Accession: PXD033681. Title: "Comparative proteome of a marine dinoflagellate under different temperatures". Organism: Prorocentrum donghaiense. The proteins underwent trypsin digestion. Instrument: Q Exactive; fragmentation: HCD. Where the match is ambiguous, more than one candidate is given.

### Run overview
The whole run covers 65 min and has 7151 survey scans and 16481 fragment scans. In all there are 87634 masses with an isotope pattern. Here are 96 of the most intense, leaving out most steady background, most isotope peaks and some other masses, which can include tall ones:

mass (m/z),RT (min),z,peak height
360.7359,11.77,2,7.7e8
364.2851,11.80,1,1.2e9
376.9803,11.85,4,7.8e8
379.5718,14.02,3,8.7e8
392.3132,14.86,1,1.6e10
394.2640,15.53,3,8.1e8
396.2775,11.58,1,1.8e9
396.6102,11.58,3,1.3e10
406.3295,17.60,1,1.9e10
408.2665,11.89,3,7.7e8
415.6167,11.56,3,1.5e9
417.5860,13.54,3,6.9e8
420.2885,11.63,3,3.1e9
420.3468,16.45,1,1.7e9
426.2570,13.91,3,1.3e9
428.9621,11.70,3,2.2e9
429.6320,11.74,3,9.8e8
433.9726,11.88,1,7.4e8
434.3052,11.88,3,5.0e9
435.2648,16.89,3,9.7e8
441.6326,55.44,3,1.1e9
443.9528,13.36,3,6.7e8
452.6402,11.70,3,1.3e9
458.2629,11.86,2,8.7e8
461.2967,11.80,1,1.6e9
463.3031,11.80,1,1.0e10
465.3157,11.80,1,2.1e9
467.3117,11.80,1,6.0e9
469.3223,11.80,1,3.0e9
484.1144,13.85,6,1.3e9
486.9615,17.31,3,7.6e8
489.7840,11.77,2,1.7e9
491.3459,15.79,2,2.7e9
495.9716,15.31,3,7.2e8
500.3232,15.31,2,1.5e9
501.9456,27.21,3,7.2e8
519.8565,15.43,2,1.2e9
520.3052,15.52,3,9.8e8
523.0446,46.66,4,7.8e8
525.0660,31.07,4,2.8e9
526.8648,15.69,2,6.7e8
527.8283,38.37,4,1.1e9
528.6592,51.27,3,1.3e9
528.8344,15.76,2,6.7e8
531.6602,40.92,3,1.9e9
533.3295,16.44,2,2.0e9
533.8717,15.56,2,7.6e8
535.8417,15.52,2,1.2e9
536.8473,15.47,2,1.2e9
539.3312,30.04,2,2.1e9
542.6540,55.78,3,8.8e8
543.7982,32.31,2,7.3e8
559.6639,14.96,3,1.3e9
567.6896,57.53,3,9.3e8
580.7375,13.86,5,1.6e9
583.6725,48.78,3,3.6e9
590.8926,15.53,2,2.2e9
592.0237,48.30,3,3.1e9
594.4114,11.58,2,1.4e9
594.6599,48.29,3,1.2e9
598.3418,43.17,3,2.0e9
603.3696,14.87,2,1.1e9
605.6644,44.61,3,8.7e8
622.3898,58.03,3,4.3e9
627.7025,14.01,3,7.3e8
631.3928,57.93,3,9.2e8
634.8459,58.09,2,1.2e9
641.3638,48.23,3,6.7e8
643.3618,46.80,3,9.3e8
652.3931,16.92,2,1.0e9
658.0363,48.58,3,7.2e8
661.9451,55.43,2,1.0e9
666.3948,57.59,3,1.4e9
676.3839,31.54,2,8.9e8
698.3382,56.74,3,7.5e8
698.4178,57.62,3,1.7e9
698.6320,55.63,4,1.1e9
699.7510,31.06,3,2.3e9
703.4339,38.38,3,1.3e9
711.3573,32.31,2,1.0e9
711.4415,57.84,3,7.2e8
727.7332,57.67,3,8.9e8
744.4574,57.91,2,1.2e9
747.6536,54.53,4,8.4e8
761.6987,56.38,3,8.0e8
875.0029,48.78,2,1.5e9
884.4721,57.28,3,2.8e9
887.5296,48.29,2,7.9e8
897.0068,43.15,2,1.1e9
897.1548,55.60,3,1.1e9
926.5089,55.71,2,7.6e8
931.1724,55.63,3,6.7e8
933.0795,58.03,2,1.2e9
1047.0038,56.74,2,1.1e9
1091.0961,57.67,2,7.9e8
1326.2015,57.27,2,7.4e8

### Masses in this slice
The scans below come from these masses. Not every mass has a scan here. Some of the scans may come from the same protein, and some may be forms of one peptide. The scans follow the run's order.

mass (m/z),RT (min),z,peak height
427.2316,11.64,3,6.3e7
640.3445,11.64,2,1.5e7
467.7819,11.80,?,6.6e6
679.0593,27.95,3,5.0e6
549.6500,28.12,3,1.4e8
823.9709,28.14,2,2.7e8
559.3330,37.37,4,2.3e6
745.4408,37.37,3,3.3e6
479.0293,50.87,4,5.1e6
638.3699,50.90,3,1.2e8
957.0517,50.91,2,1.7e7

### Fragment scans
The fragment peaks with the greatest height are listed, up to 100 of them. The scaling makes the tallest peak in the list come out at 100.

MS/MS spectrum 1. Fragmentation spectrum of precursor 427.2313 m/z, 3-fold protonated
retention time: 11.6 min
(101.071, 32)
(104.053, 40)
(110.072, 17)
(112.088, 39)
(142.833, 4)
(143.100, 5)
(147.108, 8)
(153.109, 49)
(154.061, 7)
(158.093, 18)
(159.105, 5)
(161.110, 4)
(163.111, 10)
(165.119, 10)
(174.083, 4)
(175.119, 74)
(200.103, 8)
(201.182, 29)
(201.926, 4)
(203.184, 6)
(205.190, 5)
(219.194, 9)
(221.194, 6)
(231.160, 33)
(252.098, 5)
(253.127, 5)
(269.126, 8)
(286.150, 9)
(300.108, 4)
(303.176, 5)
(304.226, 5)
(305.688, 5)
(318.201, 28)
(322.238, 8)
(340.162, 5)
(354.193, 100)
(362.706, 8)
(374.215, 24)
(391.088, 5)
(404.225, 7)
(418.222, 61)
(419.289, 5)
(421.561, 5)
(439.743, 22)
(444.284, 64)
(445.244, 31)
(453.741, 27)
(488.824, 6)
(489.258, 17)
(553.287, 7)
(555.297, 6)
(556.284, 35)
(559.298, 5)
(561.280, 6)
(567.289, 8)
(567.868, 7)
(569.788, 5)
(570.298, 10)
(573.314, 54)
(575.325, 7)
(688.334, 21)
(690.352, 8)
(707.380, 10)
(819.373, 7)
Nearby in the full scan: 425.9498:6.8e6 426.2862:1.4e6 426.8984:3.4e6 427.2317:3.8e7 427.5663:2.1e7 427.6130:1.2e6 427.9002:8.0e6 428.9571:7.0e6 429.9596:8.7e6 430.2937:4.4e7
Proposed peptides: {"[iTRAQ8plex]-RMDQAAQR": "secure, 99%"}
Protein: sulfate adenylyltransferase (PCOR1329_LOCUS52058, A0ABN9UVL7, Prorocentrum cordatum)
What each peak is: b3 2+ at 354.193; y1 at 175.119; b4 2+ at 418.222; y5 at 573.314; Imm-M at 104.053; Imm-R-NH3 at 112.088; y5-NH3 at 556.284; b1 2+ at 231.160; Imm-Q at 101.071; b5 2+ at 453.741; y3 at 374.215; y6 at 688.334; y1-NH3 at 158.093; b6 2+ at 489.258; b3 at 707.380; y2-NH3 at 286.150; internal-QA at 200.103; b3-NH3 at 690.352; b7 2+ at 553.287; b2-NH3 at 575.325; y7 at 819.373; y2 at 303.176

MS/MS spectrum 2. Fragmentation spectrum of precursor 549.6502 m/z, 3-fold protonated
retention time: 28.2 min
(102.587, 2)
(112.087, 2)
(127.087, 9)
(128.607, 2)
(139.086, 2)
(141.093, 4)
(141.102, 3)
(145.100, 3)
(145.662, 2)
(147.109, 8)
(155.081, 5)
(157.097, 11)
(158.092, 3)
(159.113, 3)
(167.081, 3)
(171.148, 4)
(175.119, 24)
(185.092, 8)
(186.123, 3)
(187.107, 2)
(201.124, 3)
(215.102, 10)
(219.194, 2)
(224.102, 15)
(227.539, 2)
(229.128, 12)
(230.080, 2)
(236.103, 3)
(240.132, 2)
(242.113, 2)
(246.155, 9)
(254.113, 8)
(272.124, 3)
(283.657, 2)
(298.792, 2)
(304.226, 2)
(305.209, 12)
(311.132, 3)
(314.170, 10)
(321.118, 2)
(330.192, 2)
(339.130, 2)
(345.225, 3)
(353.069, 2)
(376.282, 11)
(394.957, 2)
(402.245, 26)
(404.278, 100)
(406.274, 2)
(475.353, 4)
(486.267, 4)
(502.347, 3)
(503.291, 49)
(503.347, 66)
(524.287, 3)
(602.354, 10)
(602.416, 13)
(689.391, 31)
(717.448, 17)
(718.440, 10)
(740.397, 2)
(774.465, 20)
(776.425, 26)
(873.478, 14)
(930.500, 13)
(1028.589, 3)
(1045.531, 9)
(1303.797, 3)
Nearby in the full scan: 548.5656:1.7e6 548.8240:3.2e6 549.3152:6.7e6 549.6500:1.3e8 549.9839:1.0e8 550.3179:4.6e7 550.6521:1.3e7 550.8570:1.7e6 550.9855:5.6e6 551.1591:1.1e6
Proposed peptides: {"[iTRAQ8plex]-VVVDGPSSVTGVAR": "secure, 99%"}
Protein: Large ribosomal subunit protein eL14 domain-containing protein (PCOR1329_LOCUS5864, A0ABN9Q0M9, Prorocentrum cordatum)
What each peak is: b1 at 404.278; b2 at 503.347; y5 at 503.291; y7 at 689.391; y4 at 402.245; y8 at 776.425; y1 at 175.119; b5 at 774.465; b4 at 717.448; internal-GPS-H2O at 224.102; y9 at 873.478; y10 at 930.500; b3 at 602.416; y2-NH3 at 229.128; internal-GV at 157.097; a1 at 376.282; y6 at 602.354; internal-VD at 215.102; internal-VVD at 314.170; y11 at 1045.531; internal-GP-CO at 127.087; y2 at 246.155; internal-PS at 185.092; internal-GP at 155.081; a2 at 475.353; y5-NH3 at 486.267; y1-NH3 at 158.092; internal-PS-H2O at 167.081; internal-VT at 201.124; internal-VDG at 272.124; internal-SV-CO at 159.113; y3 at 345.225; internal-SV at 187.107; internal-GPS at 242.113; Imm-R-NH3 at 112.087

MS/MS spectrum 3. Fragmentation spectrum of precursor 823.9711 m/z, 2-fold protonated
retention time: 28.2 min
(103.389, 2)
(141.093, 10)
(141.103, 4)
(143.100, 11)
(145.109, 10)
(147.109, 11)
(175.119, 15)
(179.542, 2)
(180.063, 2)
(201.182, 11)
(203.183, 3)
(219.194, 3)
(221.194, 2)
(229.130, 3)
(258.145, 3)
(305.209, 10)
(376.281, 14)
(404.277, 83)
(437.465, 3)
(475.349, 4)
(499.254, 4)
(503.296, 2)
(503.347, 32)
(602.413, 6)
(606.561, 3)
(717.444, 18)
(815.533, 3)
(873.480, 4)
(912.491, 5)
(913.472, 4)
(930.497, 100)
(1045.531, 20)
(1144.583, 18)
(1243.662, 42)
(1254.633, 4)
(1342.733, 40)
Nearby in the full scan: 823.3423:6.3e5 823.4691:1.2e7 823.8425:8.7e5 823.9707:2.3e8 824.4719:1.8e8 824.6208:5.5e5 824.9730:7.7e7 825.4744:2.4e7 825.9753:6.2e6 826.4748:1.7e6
Same neutral mass as scan 2, at another charge and at about the same time. Shared peaks include scan 2's b2, b3, b4, y1, y5, y9, y10 and y11.
Proposed peptides: {"[iTRAQ8plex]-VVVDGPSSVTGVAR": "secure, 99%"}
Protein: Large ribosomal subunit protein eL14 domain-containing protein (PCOR1329_LOCUS5864, A0ABN9Q0M9, Prorocentrum cordatum)
What each peak is: y10 at 930.497; b1 at 404.277; y13 at 1243.662; b2 at 503.347; y11 at 1045.531; b4 at 717.444; y12 at 1144.583; y1 at 175.119; a1 at 376.281; b3 at 602.413; y10-H2O at 912.491; a2 at 475.349; y9 at 873.480; y10-NH3 at 913.472; internal-VTG at 258.145; y2-NH3 at 229.130; y5 at 503.296

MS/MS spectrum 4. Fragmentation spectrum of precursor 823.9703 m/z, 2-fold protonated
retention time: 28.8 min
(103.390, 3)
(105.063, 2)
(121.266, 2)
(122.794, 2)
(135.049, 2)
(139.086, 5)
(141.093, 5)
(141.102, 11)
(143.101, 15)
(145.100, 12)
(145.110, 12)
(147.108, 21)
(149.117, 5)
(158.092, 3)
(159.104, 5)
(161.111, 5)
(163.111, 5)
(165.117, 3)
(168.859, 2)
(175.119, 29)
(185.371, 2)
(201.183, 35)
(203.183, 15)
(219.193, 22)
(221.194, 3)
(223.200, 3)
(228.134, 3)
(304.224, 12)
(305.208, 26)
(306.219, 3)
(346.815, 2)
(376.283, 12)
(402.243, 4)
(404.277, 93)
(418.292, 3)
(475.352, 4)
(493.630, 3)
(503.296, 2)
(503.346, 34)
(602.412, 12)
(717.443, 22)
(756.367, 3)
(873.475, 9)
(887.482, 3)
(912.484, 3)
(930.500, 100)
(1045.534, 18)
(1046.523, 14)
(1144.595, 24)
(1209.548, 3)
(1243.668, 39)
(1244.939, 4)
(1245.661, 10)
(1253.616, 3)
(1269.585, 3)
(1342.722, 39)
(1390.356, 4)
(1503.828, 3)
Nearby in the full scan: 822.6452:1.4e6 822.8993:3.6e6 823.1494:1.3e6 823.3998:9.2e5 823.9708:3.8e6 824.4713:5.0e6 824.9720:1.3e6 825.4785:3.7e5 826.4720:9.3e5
The same precursor as scan 3. The peaks in common include scan 3's b4, y1, y5, y9, y10, y11, y12 and y13.
Proposed peptides: {"[iTRAQ8plex]-VVVDGPSSVTGVAR": "secure, 99%"}
Protein: Large ribosomal subunit protein eL14 domain-containing protein (PCOR1329_LOCUS5864, A0ABN9Q0M9, Prorocentrum cordatum)
What each peak is: y10 at 930.500; b1 at 404.277; y13 at 1243.668; b2 at 503.346; y1 at 175.119; y12 at 1144.595; b4 at 717.443; y11 at 1045.534; a1 at 376.283; b3 at 602.412; y9 at 873.475; a2 at 475.352; y4 at 402.243; y10-H2O at 912.484; y1-NH3 at 158.092; internal-GVA at 228.134; y5 at 503.296

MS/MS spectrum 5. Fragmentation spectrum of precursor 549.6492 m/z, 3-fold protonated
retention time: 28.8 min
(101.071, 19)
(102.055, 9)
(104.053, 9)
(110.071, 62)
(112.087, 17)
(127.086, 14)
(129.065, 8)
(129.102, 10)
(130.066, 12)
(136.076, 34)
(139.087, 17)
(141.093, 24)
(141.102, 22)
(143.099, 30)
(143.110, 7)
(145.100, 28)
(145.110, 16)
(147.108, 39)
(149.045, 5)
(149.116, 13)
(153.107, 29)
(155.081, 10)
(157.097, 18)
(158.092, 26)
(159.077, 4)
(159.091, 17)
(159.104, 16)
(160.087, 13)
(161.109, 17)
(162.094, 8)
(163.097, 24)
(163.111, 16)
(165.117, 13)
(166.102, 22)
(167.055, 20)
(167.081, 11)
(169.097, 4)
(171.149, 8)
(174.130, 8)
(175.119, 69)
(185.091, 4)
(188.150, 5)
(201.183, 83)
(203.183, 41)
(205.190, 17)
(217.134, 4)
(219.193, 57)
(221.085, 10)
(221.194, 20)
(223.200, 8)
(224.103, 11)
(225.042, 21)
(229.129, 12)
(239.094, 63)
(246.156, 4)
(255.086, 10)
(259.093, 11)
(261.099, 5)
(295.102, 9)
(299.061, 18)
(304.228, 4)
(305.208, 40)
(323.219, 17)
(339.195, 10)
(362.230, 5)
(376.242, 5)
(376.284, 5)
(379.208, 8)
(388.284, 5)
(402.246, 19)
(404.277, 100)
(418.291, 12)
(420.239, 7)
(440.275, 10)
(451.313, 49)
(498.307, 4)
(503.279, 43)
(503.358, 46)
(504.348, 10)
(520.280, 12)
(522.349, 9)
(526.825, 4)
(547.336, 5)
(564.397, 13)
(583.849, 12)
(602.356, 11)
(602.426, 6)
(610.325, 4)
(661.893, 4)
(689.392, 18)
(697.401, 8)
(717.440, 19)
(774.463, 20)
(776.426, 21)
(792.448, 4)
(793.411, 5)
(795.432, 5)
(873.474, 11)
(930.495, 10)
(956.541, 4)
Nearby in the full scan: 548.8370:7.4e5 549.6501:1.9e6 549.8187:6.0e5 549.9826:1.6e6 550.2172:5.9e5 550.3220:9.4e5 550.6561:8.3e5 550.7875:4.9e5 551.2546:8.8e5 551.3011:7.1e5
The same neutral mass as scan 4, in a different charge state and at about the same time. Recurring here: that scan's b1, b2, b3, b4, y1, y4, y9 and y10.
Proposed peptides: {"[iTRAQ8plex]-VVVDGPSSVTGVAR": "secure, 99%"}
Protein: Large ribosomal subunit protein eL14 domain-containing protein (PCOR1329_LOCUS5864, A0ABN9Q0M9, Prorocentrum cordatum)
What each peak is: b1 at 404.277; y1 at 175.119; b2 at 503.358; y1-NH3 at 158.092; y8 at 776.426; b5 at 774.463; y4 at 402.246; b4 at 717.440; y7 at 689.392; Imm-R-NH3 at 112.087; y2-NH3 at 229.129; y9 at 873.474; y6 at 602.356; y10 at 930.495; b3 at 602.426; a1 at 376.284; y2 at 246.156

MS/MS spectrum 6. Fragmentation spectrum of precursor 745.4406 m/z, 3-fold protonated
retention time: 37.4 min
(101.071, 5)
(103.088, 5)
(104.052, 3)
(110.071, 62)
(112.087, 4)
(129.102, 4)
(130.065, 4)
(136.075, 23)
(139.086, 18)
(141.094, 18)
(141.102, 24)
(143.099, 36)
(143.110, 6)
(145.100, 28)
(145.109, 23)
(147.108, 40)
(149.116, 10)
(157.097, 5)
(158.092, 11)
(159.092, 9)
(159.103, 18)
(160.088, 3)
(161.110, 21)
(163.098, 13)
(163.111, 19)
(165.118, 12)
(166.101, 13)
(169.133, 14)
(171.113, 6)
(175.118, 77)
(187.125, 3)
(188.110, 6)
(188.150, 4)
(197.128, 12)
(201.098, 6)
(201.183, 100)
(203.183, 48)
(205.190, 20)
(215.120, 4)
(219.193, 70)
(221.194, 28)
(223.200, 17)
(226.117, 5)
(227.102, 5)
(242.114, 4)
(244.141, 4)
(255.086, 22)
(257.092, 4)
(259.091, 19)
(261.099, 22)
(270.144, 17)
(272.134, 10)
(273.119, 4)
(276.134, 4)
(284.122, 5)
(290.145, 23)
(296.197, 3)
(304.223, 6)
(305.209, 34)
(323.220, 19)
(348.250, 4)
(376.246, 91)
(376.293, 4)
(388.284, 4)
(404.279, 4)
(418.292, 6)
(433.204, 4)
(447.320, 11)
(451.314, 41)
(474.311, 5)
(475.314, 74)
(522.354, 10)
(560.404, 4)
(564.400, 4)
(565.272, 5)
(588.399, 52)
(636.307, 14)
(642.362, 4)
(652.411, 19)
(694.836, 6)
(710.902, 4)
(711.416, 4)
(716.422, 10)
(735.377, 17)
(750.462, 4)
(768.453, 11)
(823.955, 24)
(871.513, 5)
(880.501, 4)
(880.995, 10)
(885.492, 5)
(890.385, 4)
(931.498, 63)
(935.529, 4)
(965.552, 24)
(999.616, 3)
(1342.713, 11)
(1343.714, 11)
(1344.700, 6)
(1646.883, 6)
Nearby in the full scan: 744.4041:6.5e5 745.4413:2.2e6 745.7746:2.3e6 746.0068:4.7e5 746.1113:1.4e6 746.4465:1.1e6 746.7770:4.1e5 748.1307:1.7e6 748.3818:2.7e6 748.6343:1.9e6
Proposed peptides: {"[iTRAQ8plex]-AVLPEGK[iTRAQ8plex]PVVAFQN[Deamidated]R": "secure, 99%"}
Protein: sulfate adenylyltransferase (PCOR1329_LOCUS52058, A0ABN9UVL7, Prorocentrum cordatum)
What each peak is: b1 at 376.246; y1 at 175.118; b2 at 475.314; y8 at 931.498; b3 at 588.399; tag ion at 305.209; y12 2+ at 823.955; y2 at 290.145; b7 2+ at 652.411; y6 at 735.377; y5 at 636.307; a2 at 447.320; y1-NH3 at 158.092; y2-H2O at 272.134; internal-PEGK[iTRAQ8plex] at 716.422; Imm-Q at 101.071; internal-PEG at 284.122; y4 at 565.272; b6 at 871.513; a3 at 560.404; y2-NH3 at 273.119; b9 2+ at 750.462; y13 2+ at 880.501; internal-PVVAFQ at 642.362; Imm-R-NH3 at 112.087; a1 at 348.250; y10 2+ at 710.902; internal-PVV at 296.197

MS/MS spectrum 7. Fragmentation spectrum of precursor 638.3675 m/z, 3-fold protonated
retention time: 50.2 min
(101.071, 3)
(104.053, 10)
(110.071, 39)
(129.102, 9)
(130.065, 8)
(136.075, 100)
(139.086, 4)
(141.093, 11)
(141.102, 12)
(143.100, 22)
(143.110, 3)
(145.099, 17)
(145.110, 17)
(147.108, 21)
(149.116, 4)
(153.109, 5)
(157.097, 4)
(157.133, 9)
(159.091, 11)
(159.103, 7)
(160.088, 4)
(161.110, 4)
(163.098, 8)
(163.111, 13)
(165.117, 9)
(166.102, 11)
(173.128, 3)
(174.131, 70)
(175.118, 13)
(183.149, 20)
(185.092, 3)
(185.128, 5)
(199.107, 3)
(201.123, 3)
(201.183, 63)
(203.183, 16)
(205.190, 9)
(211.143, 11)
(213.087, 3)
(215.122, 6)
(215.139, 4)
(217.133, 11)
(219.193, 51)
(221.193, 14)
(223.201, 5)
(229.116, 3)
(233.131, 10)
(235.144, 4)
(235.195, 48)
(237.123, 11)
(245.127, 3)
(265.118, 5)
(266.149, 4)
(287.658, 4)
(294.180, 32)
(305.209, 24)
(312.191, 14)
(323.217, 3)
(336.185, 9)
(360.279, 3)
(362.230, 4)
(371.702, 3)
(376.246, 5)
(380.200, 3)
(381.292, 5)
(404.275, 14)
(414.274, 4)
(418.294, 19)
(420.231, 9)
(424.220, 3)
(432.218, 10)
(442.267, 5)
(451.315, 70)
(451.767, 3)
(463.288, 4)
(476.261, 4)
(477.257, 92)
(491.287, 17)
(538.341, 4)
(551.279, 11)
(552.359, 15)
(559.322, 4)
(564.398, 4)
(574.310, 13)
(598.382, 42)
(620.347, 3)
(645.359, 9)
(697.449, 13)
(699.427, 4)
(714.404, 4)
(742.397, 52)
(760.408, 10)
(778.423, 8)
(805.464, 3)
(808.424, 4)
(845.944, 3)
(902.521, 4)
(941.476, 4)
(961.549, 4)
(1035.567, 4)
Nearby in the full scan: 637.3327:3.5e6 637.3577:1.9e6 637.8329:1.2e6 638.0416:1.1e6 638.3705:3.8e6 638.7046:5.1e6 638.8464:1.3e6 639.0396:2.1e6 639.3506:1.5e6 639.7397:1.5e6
Proposed peptides: {"[iTRAQ8plex]-GDPPAPITYVFK[iTRAQ8plex]": "secure, 99%"}
Protein: sulfate adenylyltransferase (PCOR1329_LOCUS52058, A0ABN9UVL7, Prorocentrum cordatum)
What each peak is: Imm-Y at 136.075; b2 at 477.257; y1 at 451.315; b5 at 742.397; y2 at 598.382; internal-PIT-H2O at 294.180; tag ion at 305.209; internal-PIT at 312.191; b3 at 574.310; y3 at 697.449; a5 at 714.404; b8-H2O at 1035.567; b1 at 362.230; internal-PPA at 266.149

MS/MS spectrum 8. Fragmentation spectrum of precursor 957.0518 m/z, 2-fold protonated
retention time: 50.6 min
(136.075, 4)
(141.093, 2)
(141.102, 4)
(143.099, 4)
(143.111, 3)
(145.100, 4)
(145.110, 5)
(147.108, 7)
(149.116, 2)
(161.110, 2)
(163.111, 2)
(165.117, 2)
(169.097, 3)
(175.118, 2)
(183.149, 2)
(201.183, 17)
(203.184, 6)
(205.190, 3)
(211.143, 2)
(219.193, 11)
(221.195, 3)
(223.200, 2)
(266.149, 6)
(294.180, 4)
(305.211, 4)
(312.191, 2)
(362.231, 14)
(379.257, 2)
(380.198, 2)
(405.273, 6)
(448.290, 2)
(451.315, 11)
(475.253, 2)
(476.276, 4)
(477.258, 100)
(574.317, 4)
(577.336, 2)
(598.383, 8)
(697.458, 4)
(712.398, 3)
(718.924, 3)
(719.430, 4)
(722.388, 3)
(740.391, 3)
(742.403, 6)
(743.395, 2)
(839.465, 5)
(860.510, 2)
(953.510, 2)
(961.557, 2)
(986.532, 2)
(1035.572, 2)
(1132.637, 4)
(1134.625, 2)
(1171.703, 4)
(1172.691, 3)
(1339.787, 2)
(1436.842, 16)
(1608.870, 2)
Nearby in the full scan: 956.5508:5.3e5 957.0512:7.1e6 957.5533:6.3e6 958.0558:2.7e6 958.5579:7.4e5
The same neutral mass as scan 7, in a different charge state and at about the same time. The peaks in common include scan 7's b1, b2, b3, b5, y1, y2 and y3.
Proposed peptides: {"[iTRAQ8plex]-GDPPAPITYVFK[iTRAQ8plex]": "secure, 99%"}
Protein: sulfate adenylyltransferase (PCOR1329_LOCUS52058, A0ABN9UVL7, Prorocentrum cordatum)
What each peak is: b2 at 477.258; y10 at 1436.842; b1 at 362.231; y1 at 451.315; y2 at 598.383; internal-PPA at 266.149; b5 at 742.403; b6 at 839.465; b3 at 574.317; tag ion at 305.211; y7 at 1171.703; Imm-Y at 136.075; internal-PIT-H2O at 294.180; internal-PA-CO at 141.102; y3 at 697.458; y10 2+ M+1 at 719.430; y10 2+ at 718.924; internal-PA at 169.097; y4 at 860.510; internal-PITY at 475.253; internal-PI at 211.143; internal-PIT at 312.191; internal-PPAPIT at 577.336; internal-PI-CO at 183.149; y9 at 1339.787; y5 at 961.557; b8-H2O at 1035.572

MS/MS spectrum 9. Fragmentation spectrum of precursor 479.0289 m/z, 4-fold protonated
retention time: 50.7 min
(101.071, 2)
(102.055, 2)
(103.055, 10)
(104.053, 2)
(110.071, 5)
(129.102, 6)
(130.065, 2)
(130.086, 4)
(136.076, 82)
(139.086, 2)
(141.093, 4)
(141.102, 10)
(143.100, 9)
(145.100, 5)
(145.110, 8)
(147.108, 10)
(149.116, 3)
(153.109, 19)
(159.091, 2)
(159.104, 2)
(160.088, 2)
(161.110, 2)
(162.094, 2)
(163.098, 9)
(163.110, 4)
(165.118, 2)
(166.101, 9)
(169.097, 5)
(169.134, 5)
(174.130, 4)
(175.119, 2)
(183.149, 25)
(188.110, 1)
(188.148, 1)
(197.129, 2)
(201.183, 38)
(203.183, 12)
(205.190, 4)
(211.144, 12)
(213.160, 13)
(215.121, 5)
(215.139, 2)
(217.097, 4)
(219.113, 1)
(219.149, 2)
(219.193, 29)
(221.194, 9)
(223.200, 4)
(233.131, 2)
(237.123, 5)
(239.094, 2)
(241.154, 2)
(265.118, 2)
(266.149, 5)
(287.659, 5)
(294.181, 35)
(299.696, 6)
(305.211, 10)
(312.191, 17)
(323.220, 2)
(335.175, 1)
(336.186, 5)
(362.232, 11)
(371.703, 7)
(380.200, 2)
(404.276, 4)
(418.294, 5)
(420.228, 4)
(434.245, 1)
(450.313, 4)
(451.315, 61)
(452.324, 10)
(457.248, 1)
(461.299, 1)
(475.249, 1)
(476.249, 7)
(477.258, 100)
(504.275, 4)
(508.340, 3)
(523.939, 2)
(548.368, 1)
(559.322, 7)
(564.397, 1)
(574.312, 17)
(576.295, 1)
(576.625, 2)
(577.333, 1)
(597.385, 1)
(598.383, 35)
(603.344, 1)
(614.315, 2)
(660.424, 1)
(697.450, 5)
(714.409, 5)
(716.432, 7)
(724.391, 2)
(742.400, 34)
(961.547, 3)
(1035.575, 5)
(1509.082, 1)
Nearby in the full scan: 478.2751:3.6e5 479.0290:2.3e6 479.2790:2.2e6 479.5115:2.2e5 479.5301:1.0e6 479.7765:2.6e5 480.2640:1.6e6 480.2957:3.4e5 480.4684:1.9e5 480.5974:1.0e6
Same neutral mass as scan 8, at another charge and at about the same time. Recurring here: scan 8's b1, b2, b3, b5, y1, y2 and y3.
Proposed peptides: {"[iTRAQ8plex]-GDPPAPITYVFK[iTRAQ8plex]": "secure, 99%"}
Protein: sulfate adenylyltransferase (PCOR1329_LOCUS52058, A0ABN9UVL7, Prorocentrum cordatum)
What each peak is: b2 at 477.258; Imm-Y at 136.076; y1 at 451.315; y2 at 598.383; internal-PIT-H2O at 294.181; b5 at 742.400; internal-PI-CO at 183.149; internal-PIT at 312.191; b3 at 574.312; internal-PI at 211.144; b1 at 362.232; tag ion at 305.211; internal-PA-CO at 141.102; y2 2+ at 299.696; internal-PA at 169.097; y3 at 697.450; internal-PPA at 266.149; b8-H2O at 1035.575; internal-TY-CO at 237.123; a5 at 714.409; internal-IT at 215.139; internal-TY at 265.118; internal-IT-H2O at 197.129; b5-H2O at 724.391; internal-PPAPIT at 577.333; internal-PITY at 475.249

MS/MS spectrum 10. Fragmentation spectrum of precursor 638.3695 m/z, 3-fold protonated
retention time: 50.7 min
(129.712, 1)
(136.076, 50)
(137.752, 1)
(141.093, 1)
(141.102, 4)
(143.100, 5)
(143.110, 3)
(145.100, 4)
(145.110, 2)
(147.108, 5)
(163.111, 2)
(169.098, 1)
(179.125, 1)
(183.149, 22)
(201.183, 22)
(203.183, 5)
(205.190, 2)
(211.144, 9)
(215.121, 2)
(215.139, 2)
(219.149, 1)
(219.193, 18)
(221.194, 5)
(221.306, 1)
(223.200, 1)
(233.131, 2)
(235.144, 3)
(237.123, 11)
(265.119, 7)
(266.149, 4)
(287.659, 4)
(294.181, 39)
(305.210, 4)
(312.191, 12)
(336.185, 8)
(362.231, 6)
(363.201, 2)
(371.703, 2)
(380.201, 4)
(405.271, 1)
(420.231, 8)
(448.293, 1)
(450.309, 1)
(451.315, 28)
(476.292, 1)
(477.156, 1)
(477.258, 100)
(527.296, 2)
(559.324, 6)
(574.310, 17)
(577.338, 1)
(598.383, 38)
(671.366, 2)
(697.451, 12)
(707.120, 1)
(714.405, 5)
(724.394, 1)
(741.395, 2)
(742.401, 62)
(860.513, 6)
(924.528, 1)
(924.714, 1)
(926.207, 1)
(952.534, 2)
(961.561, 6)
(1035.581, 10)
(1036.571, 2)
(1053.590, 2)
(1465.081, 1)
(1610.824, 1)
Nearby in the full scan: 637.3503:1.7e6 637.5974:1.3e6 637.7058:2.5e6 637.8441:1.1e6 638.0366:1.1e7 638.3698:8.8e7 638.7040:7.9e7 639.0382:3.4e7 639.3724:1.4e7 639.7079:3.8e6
The same neutral mass as scan 9, in a different charge state and at about the same time. Recurring here: scan 9's b1, b2, b3, b5, y1, y2 and y3.
Proposed peptides: {"[iTRAQ8plex]-GDPPAPITYVFK[iTRAQ8plex]": "secure, 99%"}
Protein: sulfate adenylyltransferase (PCOR1329_LOCUS52058, A0ABN9UVL7, Prorocentrum cordatum)
What each peak is: b2 at 477.258; b5 at 742.401; Imm-Y at 136.076; internal-PIT-H2O at 294.181; y2 at 598.383; y1 at 451.315; internal-PI-CO at 183.149; b3 at 574.310; internal-PIT at 312.191; y3 at 697.451; internal-TY-CO at 237.123; b8-H2O at 1035.581; internal-PI at 211.144; internal-TY at 265.119; y5 at 961.561; y4 at 860.513; b1 at 362.231; a5 at 714.405; tag ion at 305.210; internal-PA-CO at 141.102; internal-PPA at 266.149; internal-PPAP at 363.201; internal-IT at 215.139; b4 at 671.366; b8 at 1053.590; b7 at 952.534; b5-H2O at 724.394; internal-PA at 169.098

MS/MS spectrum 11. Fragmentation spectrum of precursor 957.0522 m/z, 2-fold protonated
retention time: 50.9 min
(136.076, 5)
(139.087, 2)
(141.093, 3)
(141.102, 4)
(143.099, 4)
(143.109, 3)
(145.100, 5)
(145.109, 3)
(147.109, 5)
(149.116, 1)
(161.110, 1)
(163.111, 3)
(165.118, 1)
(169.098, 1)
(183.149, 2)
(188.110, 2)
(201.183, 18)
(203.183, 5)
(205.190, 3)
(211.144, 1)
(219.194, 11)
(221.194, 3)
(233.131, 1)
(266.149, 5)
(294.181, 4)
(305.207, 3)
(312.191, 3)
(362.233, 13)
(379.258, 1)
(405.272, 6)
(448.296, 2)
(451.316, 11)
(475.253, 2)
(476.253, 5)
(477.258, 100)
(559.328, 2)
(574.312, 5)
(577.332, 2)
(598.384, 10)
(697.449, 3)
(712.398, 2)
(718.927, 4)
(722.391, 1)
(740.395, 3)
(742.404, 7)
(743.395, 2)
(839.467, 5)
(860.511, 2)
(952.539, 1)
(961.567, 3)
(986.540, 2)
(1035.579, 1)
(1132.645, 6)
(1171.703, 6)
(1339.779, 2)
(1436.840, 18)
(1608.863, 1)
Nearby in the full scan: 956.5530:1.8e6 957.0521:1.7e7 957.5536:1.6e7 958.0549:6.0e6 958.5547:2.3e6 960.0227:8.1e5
The same precursor as scan 8 and at about the same time. Shared peaks include that scan's y2, y3, y4, y5, y7, y9, y10 and y10 2+.
Proposed peptides: {"[iTRAQ8plex]-GDPPAPITYVFK[iTRAQ8plex]": "secure, 99%"}
Protein: sulfate adenylyltransferase (PCOR1329_LOCUS52058, A0ABN9UVL7, Prorocentrum cordatum)
What each peak is: b2 at 477.258; y10 at 1436.840; b1 at 362.233; y1 at 451.316; y2 at 598.384; b5 at 742.404; y7 at 1171.703; b3 at 574.312; b6 at 839.467; internal-PPA at 266.149; Imm-Y at 136.076; y10 2+ at 718.927; internal-PIT-H2O at 294.181; internal-PA-CO at 141.102; y3 at 697.449; y5 at 961.567; internal-PIT at 312.191; internal-PITY at 475.253; y9 at 1339.779; y4 at 860.511; internal-PI-CO at 183.149; internal-PPAPIT at 577.332; b7 at 952.539; b8-H2O at 1035.579; internal-PA at 169.098; internal-PI at 211.144

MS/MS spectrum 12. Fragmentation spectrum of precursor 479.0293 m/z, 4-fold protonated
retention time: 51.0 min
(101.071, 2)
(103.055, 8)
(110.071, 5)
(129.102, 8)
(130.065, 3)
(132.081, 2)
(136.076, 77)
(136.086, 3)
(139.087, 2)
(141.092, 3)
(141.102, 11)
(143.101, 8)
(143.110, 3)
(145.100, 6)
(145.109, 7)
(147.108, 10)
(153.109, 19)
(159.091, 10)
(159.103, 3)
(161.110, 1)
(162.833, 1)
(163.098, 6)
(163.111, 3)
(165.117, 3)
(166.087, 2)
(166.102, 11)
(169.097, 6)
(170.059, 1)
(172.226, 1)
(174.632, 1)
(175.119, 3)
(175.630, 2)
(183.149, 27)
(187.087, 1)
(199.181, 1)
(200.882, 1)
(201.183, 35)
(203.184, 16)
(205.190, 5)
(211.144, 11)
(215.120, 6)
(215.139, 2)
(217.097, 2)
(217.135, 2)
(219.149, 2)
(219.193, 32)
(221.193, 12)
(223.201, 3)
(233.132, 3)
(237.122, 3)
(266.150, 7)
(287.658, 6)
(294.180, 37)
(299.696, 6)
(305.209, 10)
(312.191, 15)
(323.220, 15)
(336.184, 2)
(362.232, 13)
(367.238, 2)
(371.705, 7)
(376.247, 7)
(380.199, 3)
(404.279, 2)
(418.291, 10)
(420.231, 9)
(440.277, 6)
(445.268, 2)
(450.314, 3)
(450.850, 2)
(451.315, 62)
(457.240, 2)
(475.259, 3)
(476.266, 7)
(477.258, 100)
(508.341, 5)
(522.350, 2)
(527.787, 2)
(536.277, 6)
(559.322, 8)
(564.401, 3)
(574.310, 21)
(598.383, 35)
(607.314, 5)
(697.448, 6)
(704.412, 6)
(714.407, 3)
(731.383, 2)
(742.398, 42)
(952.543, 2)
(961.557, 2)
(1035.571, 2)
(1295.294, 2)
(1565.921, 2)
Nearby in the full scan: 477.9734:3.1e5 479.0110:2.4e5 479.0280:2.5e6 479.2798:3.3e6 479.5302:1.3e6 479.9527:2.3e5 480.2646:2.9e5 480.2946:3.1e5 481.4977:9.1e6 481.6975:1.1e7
The same neutral mass as scan 8, in a different charge state and at about the same time. The peaks in common include that scan's b1, b2, b3, b5, y1, y2, y3 and y5.
Proposed peptides: {"[iTRAQ8plex]-GDPPAPITYVFK[iTRAQ8plex]": "secure, 99%"}
Protein: sulfate adenylyltransferase (PCOR1329_LOCUS52058, A0ABN9UVL7, Prorocentrum cordatum)
What each peak is: b2 at 477.258; Imm-Y at 136.076; y1 at 451.315; b5 at 742.398; internal-PIT-H2O at 294.180; y2 at 598.383; internal-PI-CO at 183.149; b3 at 574.310; internal-PIT at 312.191; b1 at 362.232; internal-PI at 211.144; internal-PA-CO at 141.102; tag ion at 305.209; internal-PPA at 266.150; y2 2+ at 299.696; y3 at 697.448; internal-PA at 169.097; a5 at 714.407; b8-H2O at 1035.571; b7 at 952.543; internal-IT at 215.139; y5 at 961.557

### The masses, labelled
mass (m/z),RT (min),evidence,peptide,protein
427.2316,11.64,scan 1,[iTRAQ8plex]-RMDQAAQR,sulfate adenylyltransferase (A0ABN9UVL7)
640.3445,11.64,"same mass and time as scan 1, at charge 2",[iTRAQ8plex]-RMDQAAQR,sulfate adenylyltransferase (A0ABN9UVL7)
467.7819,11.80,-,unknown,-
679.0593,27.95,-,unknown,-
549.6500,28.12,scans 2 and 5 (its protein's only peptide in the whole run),[iTRAQ8plex]-VVVDGPSSVTGVAR,Large ribosomal subunit protein eL14 domain-containing protein (A0ABN9Q0M9) (rests on one peptide)
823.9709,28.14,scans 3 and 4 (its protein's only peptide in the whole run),[iTRAQ8plex]-VVVDGPSSVTGVAR,Large ribosomal subunit protein eL14 domain-containing protein (A0ABN9Q0M9) (rests on one peptide)
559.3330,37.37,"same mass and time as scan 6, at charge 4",[iTRAQ8plex]-AVLPEGK[iTRAQ8plex]PVVAFQN[Deamidated]R,sulfate adenylyltransferase (A0ABN9UVL7)
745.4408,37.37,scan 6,[iTRAQ8plex]-AVLPEGK[iTRAQ8plex]PVVAFQN[Deamidated]R,sulfate adenylyltransferase (A0ABN9UVL7)
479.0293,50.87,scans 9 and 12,[iTRAQ8plex]-GDPPAPITYVFK[iTRAQ8plex],sulfate adenylyltransferase (A0ABN9UVL7)
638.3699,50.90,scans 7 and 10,[iTRAQ8plex]-GDPPAPITYVFK[iTRAQ8plex],sulfate adenylyltransferase (A0ABN9UVL7)
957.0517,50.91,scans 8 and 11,[iTRAQ8plex]-GDPPAPITYVFK[iTRAQ8plex],sulfate adenylyltransferase (A0ABN9UVL7)

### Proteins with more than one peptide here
- Scans 1, 6, 7, 8, 9, 10, 11 and 12: 3 peptides of sulfate adenylyltransferase (PCOR1329_LOCUS52058, A0ABN9UVL7, Prorocentrum cordatum). These scans cover residues 164-171, 251-262 and 472-486 of its 685 residues.